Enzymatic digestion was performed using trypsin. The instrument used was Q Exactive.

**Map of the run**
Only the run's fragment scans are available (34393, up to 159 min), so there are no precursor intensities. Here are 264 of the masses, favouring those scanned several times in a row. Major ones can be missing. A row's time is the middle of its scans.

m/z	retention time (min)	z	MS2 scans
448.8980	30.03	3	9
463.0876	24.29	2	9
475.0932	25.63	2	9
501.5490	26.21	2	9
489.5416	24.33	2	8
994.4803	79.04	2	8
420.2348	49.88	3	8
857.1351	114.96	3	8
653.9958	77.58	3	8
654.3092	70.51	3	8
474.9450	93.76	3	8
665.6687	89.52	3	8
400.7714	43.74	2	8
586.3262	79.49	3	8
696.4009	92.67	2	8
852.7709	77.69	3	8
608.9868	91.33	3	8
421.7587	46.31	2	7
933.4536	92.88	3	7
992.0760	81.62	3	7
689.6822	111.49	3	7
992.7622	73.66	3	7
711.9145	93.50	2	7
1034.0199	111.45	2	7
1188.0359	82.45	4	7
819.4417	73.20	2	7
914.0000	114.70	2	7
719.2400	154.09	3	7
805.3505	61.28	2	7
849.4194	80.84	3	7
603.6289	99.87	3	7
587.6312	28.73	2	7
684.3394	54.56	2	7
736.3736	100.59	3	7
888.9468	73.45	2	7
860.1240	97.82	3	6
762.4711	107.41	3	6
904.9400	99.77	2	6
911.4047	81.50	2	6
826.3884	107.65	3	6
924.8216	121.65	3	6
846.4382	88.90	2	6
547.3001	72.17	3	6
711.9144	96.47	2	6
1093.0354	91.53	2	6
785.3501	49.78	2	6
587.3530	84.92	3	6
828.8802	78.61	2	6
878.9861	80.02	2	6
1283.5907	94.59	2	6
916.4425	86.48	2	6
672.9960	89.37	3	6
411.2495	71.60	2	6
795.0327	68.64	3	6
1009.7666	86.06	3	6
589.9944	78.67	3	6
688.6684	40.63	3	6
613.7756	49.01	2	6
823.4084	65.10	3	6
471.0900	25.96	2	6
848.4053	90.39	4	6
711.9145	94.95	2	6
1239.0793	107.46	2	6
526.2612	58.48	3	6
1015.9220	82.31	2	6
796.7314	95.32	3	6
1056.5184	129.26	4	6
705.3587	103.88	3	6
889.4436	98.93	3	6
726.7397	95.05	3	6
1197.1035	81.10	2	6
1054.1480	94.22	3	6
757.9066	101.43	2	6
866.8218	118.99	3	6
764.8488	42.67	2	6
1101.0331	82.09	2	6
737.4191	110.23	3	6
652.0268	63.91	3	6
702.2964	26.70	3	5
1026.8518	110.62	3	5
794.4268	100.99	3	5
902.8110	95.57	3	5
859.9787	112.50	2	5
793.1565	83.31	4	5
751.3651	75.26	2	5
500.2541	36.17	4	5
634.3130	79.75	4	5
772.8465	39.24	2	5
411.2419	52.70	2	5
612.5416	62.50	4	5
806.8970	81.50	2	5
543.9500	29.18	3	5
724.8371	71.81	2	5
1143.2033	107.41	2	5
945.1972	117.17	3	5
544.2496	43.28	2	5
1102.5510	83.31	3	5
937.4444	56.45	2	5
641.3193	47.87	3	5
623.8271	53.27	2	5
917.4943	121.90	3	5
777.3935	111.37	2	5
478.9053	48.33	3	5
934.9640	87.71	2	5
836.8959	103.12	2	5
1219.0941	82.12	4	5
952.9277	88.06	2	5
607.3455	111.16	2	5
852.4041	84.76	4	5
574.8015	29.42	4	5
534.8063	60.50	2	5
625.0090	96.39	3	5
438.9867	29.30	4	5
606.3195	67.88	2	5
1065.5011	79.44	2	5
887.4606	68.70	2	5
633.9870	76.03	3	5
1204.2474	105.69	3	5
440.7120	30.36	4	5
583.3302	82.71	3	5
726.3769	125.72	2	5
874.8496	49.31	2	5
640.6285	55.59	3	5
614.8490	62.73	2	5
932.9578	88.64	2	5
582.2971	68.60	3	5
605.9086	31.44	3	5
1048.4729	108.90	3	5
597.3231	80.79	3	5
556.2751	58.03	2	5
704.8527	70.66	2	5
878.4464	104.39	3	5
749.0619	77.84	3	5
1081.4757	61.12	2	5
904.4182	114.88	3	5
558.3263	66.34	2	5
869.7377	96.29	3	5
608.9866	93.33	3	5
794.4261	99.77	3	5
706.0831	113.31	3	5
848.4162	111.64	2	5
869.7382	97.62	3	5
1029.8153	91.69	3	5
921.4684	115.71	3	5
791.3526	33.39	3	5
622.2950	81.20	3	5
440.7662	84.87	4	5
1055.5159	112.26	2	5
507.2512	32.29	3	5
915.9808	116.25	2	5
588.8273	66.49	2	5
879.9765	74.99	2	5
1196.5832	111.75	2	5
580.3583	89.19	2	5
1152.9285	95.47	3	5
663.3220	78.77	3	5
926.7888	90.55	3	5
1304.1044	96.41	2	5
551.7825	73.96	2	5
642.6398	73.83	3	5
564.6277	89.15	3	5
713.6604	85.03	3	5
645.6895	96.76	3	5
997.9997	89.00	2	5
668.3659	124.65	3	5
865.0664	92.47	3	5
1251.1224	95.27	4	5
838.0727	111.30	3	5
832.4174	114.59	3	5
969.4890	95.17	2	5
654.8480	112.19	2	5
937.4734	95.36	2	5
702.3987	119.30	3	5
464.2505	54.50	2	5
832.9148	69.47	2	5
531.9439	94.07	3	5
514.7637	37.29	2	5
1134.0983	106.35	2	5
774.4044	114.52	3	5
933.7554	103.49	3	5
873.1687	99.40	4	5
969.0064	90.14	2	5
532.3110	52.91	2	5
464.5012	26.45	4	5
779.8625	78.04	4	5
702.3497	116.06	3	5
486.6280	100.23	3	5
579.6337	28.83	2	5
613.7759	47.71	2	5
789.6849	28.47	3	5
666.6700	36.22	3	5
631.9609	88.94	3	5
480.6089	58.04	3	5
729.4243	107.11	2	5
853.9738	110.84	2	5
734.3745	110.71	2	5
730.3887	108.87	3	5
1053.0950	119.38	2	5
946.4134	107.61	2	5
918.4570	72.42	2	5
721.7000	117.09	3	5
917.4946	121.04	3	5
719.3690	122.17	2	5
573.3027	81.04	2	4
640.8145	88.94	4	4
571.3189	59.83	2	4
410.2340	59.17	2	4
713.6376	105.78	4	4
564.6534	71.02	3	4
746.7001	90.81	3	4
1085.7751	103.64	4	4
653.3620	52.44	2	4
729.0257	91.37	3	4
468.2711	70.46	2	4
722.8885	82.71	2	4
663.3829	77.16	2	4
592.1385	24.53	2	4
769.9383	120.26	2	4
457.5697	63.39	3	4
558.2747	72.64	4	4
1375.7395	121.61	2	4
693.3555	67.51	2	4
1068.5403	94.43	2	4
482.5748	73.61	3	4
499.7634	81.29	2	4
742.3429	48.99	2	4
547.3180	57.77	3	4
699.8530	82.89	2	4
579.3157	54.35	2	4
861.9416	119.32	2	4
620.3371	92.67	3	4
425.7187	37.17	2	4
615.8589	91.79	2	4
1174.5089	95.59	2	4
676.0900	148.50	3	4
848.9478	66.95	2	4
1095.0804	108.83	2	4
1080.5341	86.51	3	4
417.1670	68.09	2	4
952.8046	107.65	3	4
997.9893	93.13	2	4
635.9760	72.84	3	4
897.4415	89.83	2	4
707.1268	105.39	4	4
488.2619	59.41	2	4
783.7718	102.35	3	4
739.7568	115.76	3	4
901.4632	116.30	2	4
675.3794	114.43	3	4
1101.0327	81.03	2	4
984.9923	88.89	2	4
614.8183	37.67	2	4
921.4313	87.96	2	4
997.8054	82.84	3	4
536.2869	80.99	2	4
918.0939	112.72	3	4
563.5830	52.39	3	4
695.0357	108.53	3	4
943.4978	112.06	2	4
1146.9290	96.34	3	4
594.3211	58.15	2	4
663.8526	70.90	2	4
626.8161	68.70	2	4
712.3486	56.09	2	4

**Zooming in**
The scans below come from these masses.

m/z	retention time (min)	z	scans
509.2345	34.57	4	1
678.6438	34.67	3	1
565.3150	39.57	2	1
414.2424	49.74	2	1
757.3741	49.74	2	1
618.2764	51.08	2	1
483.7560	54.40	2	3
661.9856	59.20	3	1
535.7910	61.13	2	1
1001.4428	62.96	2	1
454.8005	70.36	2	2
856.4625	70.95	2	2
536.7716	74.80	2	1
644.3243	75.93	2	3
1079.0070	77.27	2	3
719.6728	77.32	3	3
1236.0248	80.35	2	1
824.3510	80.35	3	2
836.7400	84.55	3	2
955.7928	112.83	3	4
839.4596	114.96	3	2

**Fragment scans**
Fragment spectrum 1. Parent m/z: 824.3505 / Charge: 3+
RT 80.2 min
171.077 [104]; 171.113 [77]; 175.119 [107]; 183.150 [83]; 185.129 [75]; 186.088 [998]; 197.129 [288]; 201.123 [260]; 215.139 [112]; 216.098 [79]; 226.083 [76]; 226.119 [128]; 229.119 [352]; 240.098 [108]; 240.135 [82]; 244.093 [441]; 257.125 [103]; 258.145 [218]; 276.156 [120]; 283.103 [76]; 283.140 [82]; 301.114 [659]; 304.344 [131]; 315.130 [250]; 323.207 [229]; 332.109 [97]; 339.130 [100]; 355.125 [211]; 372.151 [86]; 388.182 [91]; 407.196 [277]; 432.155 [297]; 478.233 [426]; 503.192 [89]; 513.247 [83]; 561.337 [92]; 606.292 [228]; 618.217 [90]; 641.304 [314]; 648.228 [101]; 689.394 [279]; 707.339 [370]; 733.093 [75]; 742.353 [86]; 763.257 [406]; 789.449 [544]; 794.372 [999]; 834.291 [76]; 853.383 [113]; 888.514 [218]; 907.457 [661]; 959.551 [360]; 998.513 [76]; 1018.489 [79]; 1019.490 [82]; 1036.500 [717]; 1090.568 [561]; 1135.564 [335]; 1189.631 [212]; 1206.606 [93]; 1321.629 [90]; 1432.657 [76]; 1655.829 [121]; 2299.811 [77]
Explained peaks:
276.156  y2 +EK
407.196  y3 +M
478.233  y4 +A
606.292  y5 +Q
707.339  y6 +T
794.372  y7 +S
907.457  y8 +I
1036.500  y9 +E
1135.564  y10 +V
1206.606  y11 +A
1321.629  y12 +D
186.088  b2 +NA
301.114  b3 +D
432.155  b4 +M
648.228  b6 +SE
763.257  b7 +D
258.145  y2-H2O
1018.489  y9-H2O
1432.657  y13-NH3
283.103  b3-H2O
171.113  AV internal
201.123  IS internal
216.098  QD-CO internal
229.119  VE internal
244.093  QD internal
257.125  QQ internal
315.130  QDA internal
332.109  SED internal
372.151  QQD internal
388.182  STQA internal
503.192  DMQQ internal
1019.490  y9-H2O+i
Putative peptide: NADMSEDMQQDAVEISTQAMEK
Probability: 0.99

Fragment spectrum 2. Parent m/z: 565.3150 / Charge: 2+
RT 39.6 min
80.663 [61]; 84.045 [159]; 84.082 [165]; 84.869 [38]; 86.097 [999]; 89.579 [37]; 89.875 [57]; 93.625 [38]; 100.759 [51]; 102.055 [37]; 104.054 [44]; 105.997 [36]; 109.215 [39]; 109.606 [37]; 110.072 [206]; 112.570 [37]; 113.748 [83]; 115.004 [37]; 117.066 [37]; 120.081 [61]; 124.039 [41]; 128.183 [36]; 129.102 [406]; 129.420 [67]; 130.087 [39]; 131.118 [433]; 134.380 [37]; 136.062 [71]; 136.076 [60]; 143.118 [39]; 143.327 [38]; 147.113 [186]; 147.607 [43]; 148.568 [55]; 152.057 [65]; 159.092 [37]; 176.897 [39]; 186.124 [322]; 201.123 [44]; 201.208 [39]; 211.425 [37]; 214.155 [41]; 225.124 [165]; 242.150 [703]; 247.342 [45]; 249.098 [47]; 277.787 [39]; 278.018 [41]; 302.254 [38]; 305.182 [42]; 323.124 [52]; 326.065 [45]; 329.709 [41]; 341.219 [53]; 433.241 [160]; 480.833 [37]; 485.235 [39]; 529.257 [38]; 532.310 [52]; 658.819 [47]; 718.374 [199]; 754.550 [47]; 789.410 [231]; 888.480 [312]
Explained peaks:
147.113  y1 +K
305.182  y3 +TG
433.241  y5 +GA
532.310  y6 +V
718.374  y8 +GE
789.410  y9 +A
888.480  y10 +V
242.150  b2 +LQ
341.219  b3 +V
129.102  y1-H2O
130.087  y1-NH3
186.124  y2-H2O
225.124  b2-NH3
214.155  a2
84.045  imm(E-H2O)
84.082  imm(K-NH3)
86.097  imm(L/I)
102.055  imm(E)
Putative peptide: LQVAGEVGATGK
Probability: 0.99

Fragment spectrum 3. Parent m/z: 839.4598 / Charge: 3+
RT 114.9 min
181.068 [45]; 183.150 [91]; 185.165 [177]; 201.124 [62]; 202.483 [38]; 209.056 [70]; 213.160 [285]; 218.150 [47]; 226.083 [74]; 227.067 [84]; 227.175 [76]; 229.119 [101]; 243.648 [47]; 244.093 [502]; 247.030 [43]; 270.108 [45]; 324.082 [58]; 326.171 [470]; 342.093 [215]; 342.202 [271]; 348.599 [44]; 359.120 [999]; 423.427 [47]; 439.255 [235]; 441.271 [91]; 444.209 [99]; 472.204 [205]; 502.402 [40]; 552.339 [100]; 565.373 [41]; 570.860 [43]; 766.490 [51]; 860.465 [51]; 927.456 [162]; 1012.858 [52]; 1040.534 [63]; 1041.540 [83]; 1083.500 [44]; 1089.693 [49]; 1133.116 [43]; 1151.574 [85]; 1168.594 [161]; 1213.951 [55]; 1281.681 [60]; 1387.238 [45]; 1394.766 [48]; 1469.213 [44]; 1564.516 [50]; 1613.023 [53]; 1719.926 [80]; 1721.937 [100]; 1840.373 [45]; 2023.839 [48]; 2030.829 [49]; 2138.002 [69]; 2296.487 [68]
Explained peaks:
218.150  y2 +AK
927.456  y8
1040.534  y9 +L
1168.594  y10 +Q
1281.681  y11 +L
1394.766  y12 +L
1719.926  y15 +PLD
860.465  y15^2
244.093  b2 +DQ
359.120  b3 +D
472.204  b4 +I
201.124  y2-NH3
1151.574  y10-NH3
226.083  b2-H2O
227.067  b2-NH3
342.093  b3-NH3
444.209  a4
185.165  LV-CO internal
213.160  LV internal
227.175  IL internal
229.119  DI internal
326.171  PLD internal
342.202  DIL internal
439.255  LPLD internal
441.271  DILV internal
552.339  PLDLL internal
Putative peptide: DQDILVLPLDLLQLDTHENLAK
Probability: 0.90

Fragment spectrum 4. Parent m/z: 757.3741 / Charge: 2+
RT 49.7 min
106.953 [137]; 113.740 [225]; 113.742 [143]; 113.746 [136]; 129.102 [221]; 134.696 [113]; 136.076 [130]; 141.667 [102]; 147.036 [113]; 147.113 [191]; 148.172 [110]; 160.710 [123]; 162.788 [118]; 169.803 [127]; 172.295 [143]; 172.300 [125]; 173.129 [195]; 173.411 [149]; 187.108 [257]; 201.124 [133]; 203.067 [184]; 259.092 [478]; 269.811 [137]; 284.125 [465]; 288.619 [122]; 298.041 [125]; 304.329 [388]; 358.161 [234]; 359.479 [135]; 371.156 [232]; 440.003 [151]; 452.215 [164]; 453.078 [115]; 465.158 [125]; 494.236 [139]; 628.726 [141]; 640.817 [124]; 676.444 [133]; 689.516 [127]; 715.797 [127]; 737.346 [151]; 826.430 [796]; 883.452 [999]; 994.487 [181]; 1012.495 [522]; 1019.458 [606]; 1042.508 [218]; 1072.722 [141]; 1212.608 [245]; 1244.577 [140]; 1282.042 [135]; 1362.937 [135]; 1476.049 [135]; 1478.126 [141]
Explained peaks:
147.113  y1 +K
826.430  y7
883.452  y8 +G
1012.495  y9 +E
1212.608  y11 +SL
203.067  b2 +DS
129.102  y1-H2O
994.487  y9-H2O
284.125  b3-H2O
371.156  b4-H2O
358.161  EVE internal
452.215  PPQE internal
Putative peptide: DSVSLEGPPQEVEK
Probability: 0.90

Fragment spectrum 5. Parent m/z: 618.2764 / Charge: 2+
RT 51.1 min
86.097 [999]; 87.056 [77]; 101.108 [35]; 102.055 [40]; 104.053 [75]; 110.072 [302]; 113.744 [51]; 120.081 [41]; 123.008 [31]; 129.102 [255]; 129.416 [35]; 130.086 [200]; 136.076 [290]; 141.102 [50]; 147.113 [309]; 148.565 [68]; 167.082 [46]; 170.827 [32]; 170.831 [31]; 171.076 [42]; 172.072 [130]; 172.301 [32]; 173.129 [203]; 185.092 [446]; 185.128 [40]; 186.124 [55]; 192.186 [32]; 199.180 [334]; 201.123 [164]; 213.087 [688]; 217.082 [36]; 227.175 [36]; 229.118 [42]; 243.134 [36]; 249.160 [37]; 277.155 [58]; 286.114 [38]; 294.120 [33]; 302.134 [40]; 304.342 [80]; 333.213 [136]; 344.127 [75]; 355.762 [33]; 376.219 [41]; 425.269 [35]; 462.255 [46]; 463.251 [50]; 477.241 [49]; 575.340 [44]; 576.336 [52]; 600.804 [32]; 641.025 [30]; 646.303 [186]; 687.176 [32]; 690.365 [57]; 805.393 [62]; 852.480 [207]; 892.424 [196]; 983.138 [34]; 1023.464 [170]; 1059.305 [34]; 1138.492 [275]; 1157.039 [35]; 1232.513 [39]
Explained peaks:
147.113  y1 +K
333.213  y3 +SV
462.255  y4 +E
575.340  y5 +L
690.365  y6 +D
805.393  y7 +D
892.424  y8 +S
1023.464  y9 +M
1138.492  y10 +D
213.087  b2 +PD
344.127  b3 +M
129.102  y1-H2O
130.086  y1-NH3
185.092  a2
201.123  DL-CO internal
217.082  ES internal
229.118  DL internal
243.134  LE internal
86.097  imm(L/I)
101.108  imm(K)
102.055  imm(E)
104.053  imm(M)
Putative peptide: PDMSDDLESVK
Probability: 0.99

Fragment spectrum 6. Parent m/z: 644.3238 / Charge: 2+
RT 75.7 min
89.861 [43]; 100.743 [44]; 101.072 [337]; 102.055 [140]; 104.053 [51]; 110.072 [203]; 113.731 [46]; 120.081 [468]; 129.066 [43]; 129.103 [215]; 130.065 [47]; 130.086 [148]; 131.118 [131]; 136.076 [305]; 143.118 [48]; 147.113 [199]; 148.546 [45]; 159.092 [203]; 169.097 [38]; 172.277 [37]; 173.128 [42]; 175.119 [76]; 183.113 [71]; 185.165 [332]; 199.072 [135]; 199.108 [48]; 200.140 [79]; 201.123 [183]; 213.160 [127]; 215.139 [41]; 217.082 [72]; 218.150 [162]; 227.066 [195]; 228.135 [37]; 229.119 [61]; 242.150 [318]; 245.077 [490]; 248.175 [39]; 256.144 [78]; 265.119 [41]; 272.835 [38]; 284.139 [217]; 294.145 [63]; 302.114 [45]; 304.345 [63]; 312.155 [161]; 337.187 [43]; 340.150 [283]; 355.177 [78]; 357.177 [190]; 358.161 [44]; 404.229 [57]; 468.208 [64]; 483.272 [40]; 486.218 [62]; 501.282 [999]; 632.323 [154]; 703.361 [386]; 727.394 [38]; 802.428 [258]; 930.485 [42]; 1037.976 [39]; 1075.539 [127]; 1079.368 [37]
Explained peaks:
147.113  y1 +K
218.150  y2 +A
404.229  y3 +W
501.282  y4 +P
632.323  y5 +M
703.361  y6 +A
802.428  y7 +V
930.485  y8 +Q
245.077  b2 +ED
358.161  b3 +L
486.218  b4 +Q
129.103  y1-H2O
130.086  y1-NH3
200.140  y2-H2O
201.123  y2-NH3
483.272  y4-H2O
227.066  b2-H2O
340.150  b3-H2O
468.208  b4-H2O
102.055  a1
217.082  a2
228.135  QV internal
229.119  DL internal
242.150  LQ internal
256.144  PW-CO internal
284.139  PW internal
355.177  PWA internal
357.177  DLQ internal
101.072  imm(Q)
104.053  imm(M)
159.092  imm(W)
Putative peptide: EDLQVAMPWAK
Probability: 0.99

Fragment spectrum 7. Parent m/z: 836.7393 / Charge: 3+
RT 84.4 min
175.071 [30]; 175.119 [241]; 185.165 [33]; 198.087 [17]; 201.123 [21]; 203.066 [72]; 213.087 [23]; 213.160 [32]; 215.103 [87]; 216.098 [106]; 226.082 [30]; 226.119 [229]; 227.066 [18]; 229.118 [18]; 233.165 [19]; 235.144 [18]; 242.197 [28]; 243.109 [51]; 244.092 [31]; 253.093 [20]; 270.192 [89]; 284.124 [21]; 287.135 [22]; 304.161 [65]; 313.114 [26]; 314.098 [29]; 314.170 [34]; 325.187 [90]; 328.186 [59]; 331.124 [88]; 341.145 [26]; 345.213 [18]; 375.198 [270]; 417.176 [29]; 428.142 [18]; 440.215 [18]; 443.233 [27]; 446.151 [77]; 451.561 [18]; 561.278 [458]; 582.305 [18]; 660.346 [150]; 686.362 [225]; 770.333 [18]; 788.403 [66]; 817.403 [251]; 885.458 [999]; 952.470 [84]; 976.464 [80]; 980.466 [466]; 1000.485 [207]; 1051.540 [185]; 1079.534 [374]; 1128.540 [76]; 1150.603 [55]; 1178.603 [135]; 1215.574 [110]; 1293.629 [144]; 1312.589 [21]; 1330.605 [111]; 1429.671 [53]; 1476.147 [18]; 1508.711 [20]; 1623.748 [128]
Explained peaks:
175.119  y1 +R
304.161  y2 +E
375.198  y3 +A
561.278  y4 +W
660.346  y5 +V
788.403  y6 +Q
885.458  y7 +P
443.233  y7^2
1000.485  y8 +D
1128.540  y9 +Q
1215.574  y10 +S
1330.605  y11 +D
1429.671  y12 +V
270.192  b2 +RL
686.362  b6
817.403  b7 +M
980.466  b8 +Y
1079.534  b9 +V
1178.603  b10 +V
1293.629  b11 +D
1508.711  b13 +SQ
1623.748  b14 +D
287.135  y2-NH3
1312.589  y11-H2O
242.197  a2
952.470  a8
1051.540  a9
1150.603  a10
175.071  DS-CO internal
198.087  SQ-H2O internal
203.066  DS internal
213.087  DP internal
215.103  VD internal
216.098  SQ internal
226.119  PQ internal
244.092  QD internal
313.114  DSQ-H2O internal
314.170  VVD internal
325.187  PQV internal
331.124  DSQ internal
341.145  QDP internal
417.176  PFGD internal
440.215  DPQV internal
446.151  DSQD internal
582.305  PQVWA internal
Putative peptide: RLPFGDMYVVDSQDPQVWAER
Probability: 0.99

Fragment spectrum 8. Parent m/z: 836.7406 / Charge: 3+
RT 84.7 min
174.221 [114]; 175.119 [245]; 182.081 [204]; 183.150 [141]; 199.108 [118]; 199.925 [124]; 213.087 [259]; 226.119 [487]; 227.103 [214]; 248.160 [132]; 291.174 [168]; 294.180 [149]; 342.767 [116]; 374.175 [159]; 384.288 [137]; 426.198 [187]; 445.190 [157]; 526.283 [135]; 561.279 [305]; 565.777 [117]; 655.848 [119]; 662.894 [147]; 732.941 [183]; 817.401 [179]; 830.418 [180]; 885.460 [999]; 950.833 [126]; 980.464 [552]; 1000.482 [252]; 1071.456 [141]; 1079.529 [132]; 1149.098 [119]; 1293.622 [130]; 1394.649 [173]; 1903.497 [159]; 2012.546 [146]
Same precursor as scan 7 and at about the same time. Shared peaks include that scan's b7, b8, b9, b11, y1, y4, y7 and y8.
Explained peaks:
175.119  y1 +R
561.279  y4 +WAE
885.460  y7 +PQV
1000.482  y8 +D
817.401  b7
980.464  b8 +Y
1079.529  b9 +V
1293.622  b11 +VD
Putative peptide: RLPFGDMYVVDSQDPQVWAER
Probability: 0.90

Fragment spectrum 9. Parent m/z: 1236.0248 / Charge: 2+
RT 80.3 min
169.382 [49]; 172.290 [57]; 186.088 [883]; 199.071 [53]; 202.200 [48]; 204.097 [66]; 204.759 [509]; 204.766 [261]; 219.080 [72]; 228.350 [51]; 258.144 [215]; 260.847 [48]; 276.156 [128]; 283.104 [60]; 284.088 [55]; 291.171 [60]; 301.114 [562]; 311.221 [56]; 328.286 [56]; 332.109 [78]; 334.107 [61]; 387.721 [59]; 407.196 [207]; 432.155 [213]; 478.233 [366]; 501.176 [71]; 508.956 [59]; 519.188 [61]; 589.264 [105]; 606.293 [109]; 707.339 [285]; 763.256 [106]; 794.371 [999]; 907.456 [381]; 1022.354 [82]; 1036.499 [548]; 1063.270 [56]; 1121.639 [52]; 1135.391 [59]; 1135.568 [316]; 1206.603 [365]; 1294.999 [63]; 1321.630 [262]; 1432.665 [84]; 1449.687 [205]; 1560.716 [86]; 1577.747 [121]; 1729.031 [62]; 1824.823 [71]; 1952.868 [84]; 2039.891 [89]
Same neutral mass as scan 1, at another charge and at about the same time. Shared peaks include that scan's y5, y6, y7, y8, y9, y10, y11 and y12.
Explained peaks:
276.156  y2 +EK
407.196  y3 +M
478.233  y4 +A
606.293  y5 +Q
707.339  y6 +T
794.371  y7 +S
907.456  y8 +I
1036.499  y9 +E
1135.568  y10 +V
1206.603  y11 +A
1321.630  y12 +D
1449.687  y13 +Q
1577.747  y14 +Q
1952.868  y17 +EDM
2039.891  y18 +S
186.088  b2 +NA
301.114  b3 +D
432.155  b4 +M
519.188  b5 +S
763.256  b7 +ED
1022.354  b9 +MQ
258.144  y2-H2O
589.264  y5-NH3
1432.665  y13-NH3
1560.716  y14-NH3
283.104  b3-H2O
284.088  b3-NH3
501.176  b5-H2O
219.080  MS internal
332.109  SED internal
334.107  DMS internal
Putative peptide: NADMSEDMQQDAVEISTQAMEK
Probability: 0.99

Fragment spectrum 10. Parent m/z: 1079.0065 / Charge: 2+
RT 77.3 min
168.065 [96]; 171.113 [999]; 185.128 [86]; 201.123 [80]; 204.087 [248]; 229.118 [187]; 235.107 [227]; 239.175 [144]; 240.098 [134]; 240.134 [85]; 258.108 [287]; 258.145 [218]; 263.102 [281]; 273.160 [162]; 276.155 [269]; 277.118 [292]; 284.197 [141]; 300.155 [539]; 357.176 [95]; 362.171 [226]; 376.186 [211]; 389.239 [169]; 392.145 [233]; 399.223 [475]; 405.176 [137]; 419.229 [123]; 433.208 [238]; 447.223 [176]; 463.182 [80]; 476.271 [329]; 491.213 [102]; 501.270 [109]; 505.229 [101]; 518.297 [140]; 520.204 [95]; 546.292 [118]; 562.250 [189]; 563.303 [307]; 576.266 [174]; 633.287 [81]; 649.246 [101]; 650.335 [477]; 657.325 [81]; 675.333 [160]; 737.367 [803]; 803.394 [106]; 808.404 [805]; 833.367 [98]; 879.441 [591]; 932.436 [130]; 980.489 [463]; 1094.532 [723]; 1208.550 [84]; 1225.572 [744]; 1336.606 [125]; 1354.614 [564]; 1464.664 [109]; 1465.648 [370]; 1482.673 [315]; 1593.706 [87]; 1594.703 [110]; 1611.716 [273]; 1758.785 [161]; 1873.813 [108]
Explained peaks:
276.155  y2 +EK
389.239  y3 +L
476.271  y4 +S
563.303  y5 +S
650.335  y6 +S
737.367  y7 +S
808.404  y8 +A
879.441  y9 +A
980.489  y10 +T
1094.532  y11 +N
1225.572  y12 +M
1354.614  y13 +E
1482.673  y14 +Q
1611.716  y15 +E
1758.785  y16 +F
1873.813  y17 +D
171.113  b2 +VA
284.197  b3 +L
399.223  b4 +D
546.292  b5 +F
675.333  b6 +E
803.394  b7 +Q
932.436  b8 +E
1594.703  b15
258.145  y2-H2O
1208.550  y12-NH3
1336.606  y13-H2O
1464.664  y14-H2O
1465.648  y14-NH3
1593.706  y15-H2O
657.325  b6-H2O
518.297  a5
185.128  AL internal
201.123  SL internal
229.118  LD internal
235.107  DF-CO internal
240.098  EQ-H2O internal
258.108  EQ internal
263.102  DF internal
277.118  FE internal
300.155  ALD internal
376.186  LDF internal
392.145  DFE internal
405.176  FEQ internal
447.223  ALDF internal
505.229  LDFE internal
520.204  DFEQ internal
Putative peptide: VALDFEQEMNTAASSSSLEK
Probability: 0.99

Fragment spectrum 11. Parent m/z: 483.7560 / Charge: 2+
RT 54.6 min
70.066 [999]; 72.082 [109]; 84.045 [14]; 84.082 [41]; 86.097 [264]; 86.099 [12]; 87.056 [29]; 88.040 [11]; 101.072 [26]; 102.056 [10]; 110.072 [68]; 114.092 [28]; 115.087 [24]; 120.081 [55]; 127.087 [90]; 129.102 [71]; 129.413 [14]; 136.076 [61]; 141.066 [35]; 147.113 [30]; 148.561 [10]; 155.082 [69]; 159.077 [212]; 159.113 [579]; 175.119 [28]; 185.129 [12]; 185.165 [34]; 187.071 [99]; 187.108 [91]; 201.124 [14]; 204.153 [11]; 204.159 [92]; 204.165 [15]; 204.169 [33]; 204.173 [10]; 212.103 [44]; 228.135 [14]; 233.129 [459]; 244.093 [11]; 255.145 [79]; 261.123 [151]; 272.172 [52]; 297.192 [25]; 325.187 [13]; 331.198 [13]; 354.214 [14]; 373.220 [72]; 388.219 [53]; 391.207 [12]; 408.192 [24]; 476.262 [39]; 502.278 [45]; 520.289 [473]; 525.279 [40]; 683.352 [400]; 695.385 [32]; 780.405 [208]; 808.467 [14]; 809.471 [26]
Explained peaks:
175.119  y1 +R
272.172  y2 +P
373.220  y3 +T
520.289  y4 +F
683.352  y5 +Y
780.405  y6 +P
187.108  b2 +SV
255.145  y2-NH3
502.278  y4-H2O
159.113  a2
233.129  PY-CO internal
261.123  PY internal
408.192  PYF internal
70.066  imm(P)
72.082  imm(V)
120.081  imm(F)
136.076  imm(Y)
Putative peptide: SVPYFTPR
Probability: 0.99
Further peaks fit a co-eluting peptide: DAGPGGLALAVHGPSK [z=3] - y1 147.113, b2 187.071, b3 244.093, y3 331.198, y4 388.219, y5 525.279, y7 695.385, y8 808.467

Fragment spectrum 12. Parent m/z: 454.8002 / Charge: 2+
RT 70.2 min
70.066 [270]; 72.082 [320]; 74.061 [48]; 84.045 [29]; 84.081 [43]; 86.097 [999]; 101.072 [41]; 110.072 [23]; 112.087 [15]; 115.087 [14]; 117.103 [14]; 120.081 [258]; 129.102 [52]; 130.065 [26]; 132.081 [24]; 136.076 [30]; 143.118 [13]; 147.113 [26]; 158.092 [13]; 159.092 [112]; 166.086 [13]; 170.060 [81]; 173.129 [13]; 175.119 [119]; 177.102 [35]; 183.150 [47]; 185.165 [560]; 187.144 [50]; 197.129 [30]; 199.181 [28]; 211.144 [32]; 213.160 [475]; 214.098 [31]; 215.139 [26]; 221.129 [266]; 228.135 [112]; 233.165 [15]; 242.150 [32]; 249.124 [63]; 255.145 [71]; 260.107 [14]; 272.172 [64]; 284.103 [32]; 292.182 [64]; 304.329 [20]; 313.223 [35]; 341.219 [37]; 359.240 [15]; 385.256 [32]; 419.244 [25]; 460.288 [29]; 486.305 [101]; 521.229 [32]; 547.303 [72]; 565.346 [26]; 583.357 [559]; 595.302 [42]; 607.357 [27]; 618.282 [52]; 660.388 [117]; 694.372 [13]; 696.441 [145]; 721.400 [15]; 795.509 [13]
Explained peaks:
175.119  y1 +R
486.305  y4 +PTL
583.357  y5 +P
292.182  y5^2
696.441  y6 +I
795.509  y7 +V
213.160  b2 +IV
158.092  y1-NH3
565.346  y5-H2O
185.165  a2
183.150  IP-CO internal
187.144  TL-CO internal
197.129  TL-H2O internal
211.144  IP internal
215.139  TL internal
70.066  imm(P)
72.082  imm(V)
74.061  imm(T)
86.097  imm(L/I)
112.087  imm(R-NH3)
Putative peptide: IVIPPTLR
Probability: 0.80
Runners-up: other (0.20)

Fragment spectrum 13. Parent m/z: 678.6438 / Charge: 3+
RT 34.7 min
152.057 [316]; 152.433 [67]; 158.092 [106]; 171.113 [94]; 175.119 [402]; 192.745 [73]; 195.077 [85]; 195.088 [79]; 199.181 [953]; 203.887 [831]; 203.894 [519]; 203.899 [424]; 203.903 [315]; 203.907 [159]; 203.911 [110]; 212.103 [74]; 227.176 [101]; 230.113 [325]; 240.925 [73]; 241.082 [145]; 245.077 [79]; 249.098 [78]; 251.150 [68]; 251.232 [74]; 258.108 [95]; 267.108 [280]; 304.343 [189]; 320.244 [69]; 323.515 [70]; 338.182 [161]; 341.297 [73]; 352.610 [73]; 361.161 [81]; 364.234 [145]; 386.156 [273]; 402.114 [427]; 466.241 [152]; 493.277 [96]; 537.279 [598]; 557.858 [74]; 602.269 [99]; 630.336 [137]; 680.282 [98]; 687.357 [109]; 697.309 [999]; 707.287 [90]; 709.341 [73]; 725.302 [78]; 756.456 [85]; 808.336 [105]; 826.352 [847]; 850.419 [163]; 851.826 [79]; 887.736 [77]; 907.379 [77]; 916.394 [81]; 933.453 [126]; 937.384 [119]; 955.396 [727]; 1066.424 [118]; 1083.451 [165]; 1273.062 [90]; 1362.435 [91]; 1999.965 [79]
Explained peaks:
175.119  y1 +R
338.182  y2 +Y
466.241  y3 +Q
537.279  y4 +A
697.309  y5 +C[Carbamidomethyl]
826.352  y6 +E
955.396  y7 +E
1083.451  y8 +Q
227.176  b2 +II
364.234  b3 +H
493.277  b4 +E
630.336  b5 +H
687.357  b6 +G
850.419  b7 +Y
158.092  y1-NH3
680.282  y5-NH3
808.336  y6-H2O
937.384  y7-H2O
1066.424  y8-NH3
933.453  b8-H2O
199.181  a2
195.088  HG internal
212.103  TQ-H2O internal
230.113  TQ internal
249.098  HE-H2O internal
251.150  IH internal
258.108  QE internal
267.108  HE internal
Putative peptide: IIHEHGYTQEEC[Carbamidomethyl]AQYR
Probability: 0.99

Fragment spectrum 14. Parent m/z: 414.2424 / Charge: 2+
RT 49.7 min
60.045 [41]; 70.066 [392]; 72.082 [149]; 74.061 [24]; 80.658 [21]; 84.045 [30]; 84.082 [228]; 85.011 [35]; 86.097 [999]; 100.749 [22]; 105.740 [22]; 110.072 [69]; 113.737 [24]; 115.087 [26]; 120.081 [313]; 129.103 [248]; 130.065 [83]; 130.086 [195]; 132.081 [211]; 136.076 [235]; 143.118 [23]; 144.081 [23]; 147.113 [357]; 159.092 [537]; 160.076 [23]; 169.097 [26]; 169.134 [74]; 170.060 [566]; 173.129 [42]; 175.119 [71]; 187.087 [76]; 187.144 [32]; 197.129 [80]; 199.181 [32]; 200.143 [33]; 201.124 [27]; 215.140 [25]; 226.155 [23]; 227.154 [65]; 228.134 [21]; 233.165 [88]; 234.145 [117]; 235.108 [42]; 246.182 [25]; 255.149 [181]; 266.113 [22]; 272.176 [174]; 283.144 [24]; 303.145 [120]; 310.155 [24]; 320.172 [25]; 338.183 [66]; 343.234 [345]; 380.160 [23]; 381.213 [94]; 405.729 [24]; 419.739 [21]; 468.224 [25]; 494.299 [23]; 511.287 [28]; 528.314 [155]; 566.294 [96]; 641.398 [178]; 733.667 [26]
Explained peaks:
147.113  y1 +K
246.182  y2 +V
343.234  y3 +P
528.314  y5 +NA
641.398  y6 +L
129.103  y1-H2O
130.086  y1-NH3
511.287  y5-NH3
468.224  b4-NH3
272.176  a2
405.729  parent-NH3^2
169.097  AP internal
169.134  PV-CO internal
197.129  PV internal
228.134  LN internal
70.066  imm(P)
72.082  imm(V)
84.082  imm(K-NH3)
86.097  imm(L/I)
159.092  imm(W)
Putative peptide: WLNAPVK
Probability: 0.90

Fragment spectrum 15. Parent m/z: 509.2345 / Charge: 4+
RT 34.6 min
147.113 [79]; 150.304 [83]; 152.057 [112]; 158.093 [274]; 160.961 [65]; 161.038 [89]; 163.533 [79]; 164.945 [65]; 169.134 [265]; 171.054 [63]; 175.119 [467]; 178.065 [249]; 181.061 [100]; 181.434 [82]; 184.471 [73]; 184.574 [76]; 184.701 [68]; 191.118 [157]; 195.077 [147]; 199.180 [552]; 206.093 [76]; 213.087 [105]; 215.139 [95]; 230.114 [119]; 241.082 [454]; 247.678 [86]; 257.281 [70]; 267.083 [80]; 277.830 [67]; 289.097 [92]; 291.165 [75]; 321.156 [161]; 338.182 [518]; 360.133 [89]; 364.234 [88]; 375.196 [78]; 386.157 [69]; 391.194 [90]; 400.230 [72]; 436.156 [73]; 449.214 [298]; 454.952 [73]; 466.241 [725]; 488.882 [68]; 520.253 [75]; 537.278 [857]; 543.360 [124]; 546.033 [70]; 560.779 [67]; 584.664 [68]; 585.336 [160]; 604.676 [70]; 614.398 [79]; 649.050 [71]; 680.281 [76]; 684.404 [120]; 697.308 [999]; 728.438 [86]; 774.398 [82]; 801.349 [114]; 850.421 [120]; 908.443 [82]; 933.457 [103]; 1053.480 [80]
Same neutral mass as scan 13, in a different charge state and at about the same time. Recurring here: that scan's b3, b7, y1, y2, y3, y4 and y5.
Explained peaks:
175.119  y1 +R
338.182  y2 +Y
466.241  y3 +Q
537.278  y4 +A
697.308  y5 +C[Carbamidomethyl]
364.234  b3 +IIH
850.421  b7
158.093  y1-NH3
321.156  y2-NH3
449.214  y3-NH3
520.253  y4-NH3
680.281  y5-NH3
933.457  b8-H2O
199.180  a2
230.114  TQ internal
360.133  C[Carbamidomethyl]AQ internal
Putative peptide: IIHEHGYTQEEC[Carbamidomethyl]AQYR
Probability: 0.90

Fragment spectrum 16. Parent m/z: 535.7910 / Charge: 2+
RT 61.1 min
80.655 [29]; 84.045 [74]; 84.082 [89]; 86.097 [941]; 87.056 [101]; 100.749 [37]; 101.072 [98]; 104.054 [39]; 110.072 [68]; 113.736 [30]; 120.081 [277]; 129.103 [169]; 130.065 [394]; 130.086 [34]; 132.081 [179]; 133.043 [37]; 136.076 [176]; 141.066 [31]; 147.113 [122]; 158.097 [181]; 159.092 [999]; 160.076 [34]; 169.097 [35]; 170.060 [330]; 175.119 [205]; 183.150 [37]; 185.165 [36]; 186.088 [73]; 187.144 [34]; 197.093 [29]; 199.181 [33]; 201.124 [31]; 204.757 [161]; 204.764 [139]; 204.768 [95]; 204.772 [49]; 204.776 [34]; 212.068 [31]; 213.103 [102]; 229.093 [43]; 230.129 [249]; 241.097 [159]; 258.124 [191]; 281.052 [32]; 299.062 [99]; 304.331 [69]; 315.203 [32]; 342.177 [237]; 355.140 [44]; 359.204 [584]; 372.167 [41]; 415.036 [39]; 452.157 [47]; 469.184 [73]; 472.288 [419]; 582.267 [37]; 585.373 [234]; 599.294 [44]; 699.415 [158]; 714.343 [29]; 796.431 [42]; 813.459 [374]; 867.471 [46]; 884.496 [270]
Explained peaks:
175.119  y1 +R
359.204  y3 +PS
472.288  y4 +L
585.373  y5 +L
699.415  y6 +N
813.459  y7 +N
884.496  y8 +A
258.124  b2 +WA
372.167  b3 +N
599.294  b5 +NL
342.177  y3-NH3
796.431  y7-NH3
867.471  y8-NH3
355.140  b3-NH3
469.184  b4-NH3
582.267  b5-NH3
230.129  a2
186.088  AN internal
229.093  NN internal
86.097  imm(L/I)
87.056  imm(N)
159.092  imm(W)
Putative peptide: WANNLLPSR
Probability: 0.99

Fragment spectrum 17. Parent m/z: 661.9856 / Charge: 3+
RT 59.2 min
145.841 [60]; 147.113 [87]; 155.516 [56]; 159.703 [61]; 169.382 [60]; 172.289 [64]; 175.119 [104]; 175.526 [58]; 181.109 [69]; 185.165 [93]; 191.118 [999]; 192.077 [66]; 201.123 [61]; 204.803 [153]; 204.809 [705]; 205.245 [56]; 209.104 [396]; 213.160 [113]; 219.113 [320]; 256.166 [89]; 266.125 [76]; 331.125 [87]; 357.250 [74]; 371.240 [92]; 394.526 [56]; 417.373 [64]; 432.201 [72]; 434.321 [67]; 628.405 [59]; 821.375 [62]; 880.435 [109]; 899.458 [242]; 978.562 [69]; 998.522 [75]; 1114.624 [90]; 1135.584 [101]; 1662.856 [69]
Explained peaks:
175.119  y1 +R
371.240  y3 +PV
899.458  y8
998.522  y9 +V
1135.584  y10 +H
219.113  b2 +AF
191.118  a2
Putative peptide: AFEGEDVTHVEGEVNPVR
Probability: 0.90

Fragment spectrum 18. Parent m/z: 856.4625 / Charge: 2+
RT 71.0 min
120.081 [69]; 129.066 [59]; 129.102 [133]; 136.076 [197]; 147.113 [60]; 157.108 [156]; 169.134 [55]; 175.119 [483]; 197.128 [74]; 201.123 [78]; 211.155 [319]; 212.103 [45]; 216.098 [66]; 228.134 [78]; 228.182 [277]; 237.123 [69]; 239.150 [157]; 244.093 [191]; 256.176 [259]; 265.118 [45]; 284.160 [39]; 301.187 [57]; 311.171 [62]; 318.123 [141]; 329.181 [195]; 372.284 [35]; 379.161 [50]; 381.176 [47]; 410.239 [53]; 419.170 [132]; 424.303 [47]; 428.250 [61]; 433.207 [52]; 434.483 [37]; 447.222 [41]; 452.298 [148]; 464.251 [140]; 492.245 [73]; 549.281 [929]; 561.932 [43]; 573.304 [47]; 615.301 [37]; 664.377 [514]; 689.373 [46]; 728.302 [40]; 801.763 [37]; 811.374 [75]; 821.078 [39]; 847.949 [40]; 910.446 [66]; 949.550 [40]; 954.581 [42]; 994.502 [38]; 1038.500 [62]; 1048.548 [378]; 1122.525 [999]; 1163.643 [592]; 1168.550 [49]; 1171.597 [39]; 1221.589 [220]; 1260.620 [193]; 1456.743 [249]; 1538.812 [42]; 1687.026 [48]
Explained peaks:
175.119  y1 +R
549.281  y4 +LTC[Carbamidomethyl]
1048.548  y9
1260.620  y11 +PD
1456.743  y13 +PV
256.176  b2 +RV
452.298  b4 +PV
664.377  b6 +PD
949.550  b9 +VSV
1163.643  b11 +VD
157.108  y1-H2O
318.123  y2-NH3
419.170  y3-NH3
239.150  b2-NH3
228.182  a2
424.303  a4
847.949  parent-NH3^2
169.134  VP-CO internal
197.128  VP internal
Putative peptide: RVPVPDVSVVDLTC[Carbamidomethyl]R
Probability: 0.90

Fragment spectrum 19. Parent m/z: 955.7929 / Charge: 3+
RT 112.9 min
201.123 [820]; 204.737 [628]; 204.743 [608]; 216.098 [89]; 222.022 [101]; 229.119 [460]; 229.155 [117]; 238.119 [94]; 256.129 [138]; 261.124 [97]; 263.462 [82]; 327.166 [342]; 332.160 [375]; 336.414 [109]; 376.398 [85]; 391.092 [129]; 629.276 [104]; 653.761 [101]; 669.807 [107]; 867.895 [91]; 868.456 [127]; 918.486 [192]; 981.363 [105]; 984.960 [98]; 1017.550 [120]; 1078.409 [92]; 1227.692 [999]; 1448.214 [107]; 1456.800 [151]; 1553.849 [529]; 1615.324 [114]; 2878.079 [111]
Explained peaks:
918.486  y8
1017.550  y9 +V
1227.692  y11 +PL
1456.800  y14 +TGA
1553.849  y15 +P
229.119  b2 +DI
981.363  b9
1078.409  b10 +P
201.123  a2
216.098  AGS internal
238.119  PTG-H2O internal
256.129  PTG internal
261.124  PY internal
327.166  APTG internal
332.160  PYA internal
391.092  C[Carbamidomethyl]DD internal
Putative peptide: DIAGSC[Carbamidomethyl]DDFPYAPTGAPLVAMATHFLK
Probability: 0.90

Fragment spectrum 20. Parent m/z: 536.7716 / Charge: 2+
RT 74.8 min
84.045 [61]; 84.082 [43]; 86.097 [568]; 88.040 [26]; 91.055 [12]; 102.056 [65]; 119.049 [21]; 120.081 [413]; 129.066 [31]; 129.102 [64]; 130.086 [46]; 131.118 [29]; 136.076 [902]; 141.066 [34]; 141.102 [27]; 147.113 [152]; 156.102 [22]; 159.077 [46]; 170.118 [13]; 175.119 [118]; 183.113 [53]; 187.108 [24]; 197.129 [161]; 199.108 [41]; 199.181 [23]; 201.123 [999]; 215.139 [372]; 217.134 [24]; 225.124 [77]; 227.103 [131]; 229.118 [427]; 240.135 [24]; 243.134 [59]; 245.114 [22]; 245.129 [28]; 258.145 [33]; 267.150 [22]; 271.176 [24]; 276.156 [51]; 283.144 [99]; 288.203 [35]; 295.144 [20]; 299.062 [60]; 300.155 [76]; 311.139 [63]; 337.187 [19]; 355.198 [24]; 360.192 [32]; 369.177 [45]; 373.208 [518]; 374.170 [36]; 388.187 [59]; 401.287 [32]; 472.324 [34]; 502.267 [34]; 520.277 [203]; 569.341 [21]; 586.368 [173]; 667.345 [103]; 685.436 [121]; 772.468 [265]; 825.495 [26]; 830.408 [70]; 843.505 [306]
Explained peaks:
147.113  y1 +K
276.156  y2 +E
373.208  y3 +P
520.277  y4 +F
667.345  y5 +F
830.408  y6 +Y
243.134  b2 +EL
129.102  y1-H2O
130.086  y1-NH3
258.145  y2-H2O
355.198  y3-H2O
502.267  y4-H2O
225.124  b2-H2O
388.187  b3-H2O
102.056  a1
215.139  a2
199.108  PE-CO internal
217.134  FP-CO internal
227.103  PE internal
245.129  FP internal
267.150  FF-CO internal
283.144  YF-CO internal
295.144  FF internal
311.139  YF internal
374.170  FPE internal
84.045  imm(E-H2O)
84.082  imm(K-NH3)
86.097  imm(L/I)
120.081  imm(F)
136.076  imm(Y)
Putative peptide: ELYFFPEK
Probability: 0.99
Further peaks fit a co-eluting peptide: DLASVNALLR [z=2] - y1 175.119, b2 229.118, y2 288.203, b3 300.155, y3 401.287, y4 472.324, y5 586.368, y6 685.436, y7 772.468, y8 843.505

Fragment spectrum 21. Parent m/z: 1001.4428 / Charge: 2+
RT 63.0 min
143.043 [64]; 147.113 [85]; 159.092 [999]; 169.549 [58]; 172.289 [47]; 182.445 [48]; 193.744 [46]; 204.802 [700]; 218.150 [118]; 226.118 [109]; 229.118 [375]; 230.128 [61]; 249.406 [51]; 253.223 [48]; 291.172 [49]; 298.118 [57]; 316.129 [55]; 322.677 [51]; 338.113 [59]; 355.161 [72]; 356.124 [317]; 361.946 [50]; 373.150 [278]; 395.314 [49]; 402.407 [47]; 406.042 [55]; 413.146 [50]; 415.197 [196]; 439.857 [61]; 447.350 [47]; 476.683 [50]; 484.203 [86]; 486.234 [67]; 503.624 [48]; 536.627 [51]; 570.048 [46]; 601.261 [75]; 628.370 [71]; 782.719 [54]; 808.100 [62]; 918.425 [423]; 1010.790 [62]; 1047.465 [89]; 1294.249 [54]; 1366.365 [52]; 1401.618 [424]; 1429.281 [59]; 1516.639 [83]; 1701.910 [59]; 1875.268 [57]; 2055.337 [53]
Explained peaks:
147.113  y1 +K
218.150  y2 +A
918.425  y8
1047.465  y9 +E
1401.618  y12 +PQE
1516.639  y13 +D
229.118  b2 +VE
415.197  b3 +W
486.234  b4 +A
601.261  b5 +D
226.118  PQ internal
298.118  EW-H2O internal
316.129  EW internal
355.161  PQE internal
373.150  WAD internal
484.203  PQEE internal
159.092  imm(W)
Putative peptide: VEWADPQEEPDEEVMAK
Probability: 0.99

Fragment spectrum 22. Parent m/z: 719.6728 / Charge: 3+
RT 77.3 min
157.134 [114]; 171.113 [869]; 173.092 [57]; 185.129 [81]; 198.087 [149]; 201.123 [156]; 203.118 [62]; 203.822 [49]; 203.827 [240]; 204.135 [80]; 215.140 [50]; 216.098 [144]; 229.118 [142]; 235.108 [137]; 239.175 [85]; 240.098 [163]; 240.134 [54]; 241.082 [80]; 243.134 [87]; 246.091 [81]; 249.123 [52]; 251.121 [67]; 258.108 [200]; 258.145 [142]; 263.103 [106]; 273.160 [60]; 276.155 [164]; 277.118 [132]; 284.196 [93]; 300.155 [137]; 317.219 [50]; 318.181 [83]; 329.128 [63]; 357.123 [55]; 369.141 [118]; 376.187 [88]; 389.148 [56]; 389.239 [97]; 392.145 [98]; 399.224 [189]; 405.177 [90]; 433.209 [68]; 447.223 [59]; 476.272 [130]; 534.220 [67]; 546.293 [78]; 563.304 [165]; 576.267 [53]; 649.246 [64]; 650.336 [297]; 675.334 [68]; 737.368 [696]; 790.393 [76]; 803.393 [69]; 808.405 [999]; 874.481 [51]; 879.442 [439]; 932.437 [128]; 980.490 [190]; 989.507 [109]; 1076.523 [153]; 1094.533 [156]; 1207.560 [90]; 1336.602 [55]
Same neutral mass as scan 10, at another charge and at about the same time. The peaks in common include that scan's y4, y5, y6, y7, y8, y9, y10 and y11.
Explained peaks:
276.155  y2 +EK
389.239  y3 +L
476.272  y4 +S
563.304  y5 +S
650.336  y6 +S
737.368  y7 +S
808.405  y8 +A
879.442  y9 +A
980.490  y10 +T
1094.533  y11 +N
171.113  b2 +VA
284.196  b3 +L
399.224  b4 +D
546.293  b5 +F
675.334  b6 +E
803.393  b7 +Q
932.437  b8 +E
258.145  y2-H2O
790.393  y8-H2O
1076.523  y11-H2O
1207.560  y12-H2O
1336.602  y13-H2O
157.134  AL-CO internal
173.092  TA internal
185.129  AL internal
198.087  NT-H2O internal
201.123  SL internal
215.140  LE-CO internal
216.098  NT internal
229.118  LD internal
235.108  DF-CO internal
240.098  EQ-H2O internal
243.134  LE internal
246.091  MN internal
249.123  FE-CO internal
258.108  EQ internal
263.103  DF internal
277.118  FE internal
300.155  ALD internal
376.187  LDF internal
389.148  QEM internal
392.145  DFE internal
405.177  FEQ internal
447.223  ALDF internal
534.220  FEQE internal
Putative peptide: VALDFEQEMNTAASSSSLEK
Probability: 0.99

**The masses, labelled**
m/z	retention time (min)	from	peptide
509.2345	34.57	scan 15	IIHEHGYTQEEC[Carbamidomethyl]AQYR
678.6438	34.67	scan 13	IIHEHGYTQEEC[Carbamidomethyl]AQYR
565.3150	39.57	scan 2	LQVAGEVGATGK
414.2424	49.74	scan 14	WLNAPVK
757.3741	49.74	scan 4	DSVSLEGPPQEVEK
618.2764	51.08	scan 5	PDMSDDLESVK
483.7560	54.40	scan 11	SVPYFTPR
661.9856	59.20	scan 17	AFEGEDVTHVEGEVNPVR
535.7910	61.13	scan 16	WANNLLPSR
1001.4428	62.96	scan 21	VEWADPQEEPDEEVMAK
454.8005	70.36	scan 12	IVIPPTLR (uncertain)
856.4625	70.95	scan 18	RVPVPDVSVVDLTC[Carbamidomethyl]R
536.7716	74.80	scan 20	ELYFFPEK
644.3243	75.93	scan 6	EDLQVAMPWAK
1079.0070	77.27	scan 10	VALDFEQEMNTAASSSSLEK
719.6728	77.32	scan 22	VALDFEQEMNTAASSSSLEK
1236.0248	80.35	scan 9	NADMSEDMQQDAVEISTQAMEK
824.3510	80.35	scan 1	NADMSEDMQQDAVEISTQAMEK
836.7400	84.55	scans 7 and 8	RLPFGDMYVVDSQDPQVWAER
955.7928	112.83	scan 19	DIAGSC[Carbamidomethyl]DDFPYAPTGAPLVAMATHFLK
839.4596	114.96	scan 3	DQDILVLPLDLLQLDTHENLAK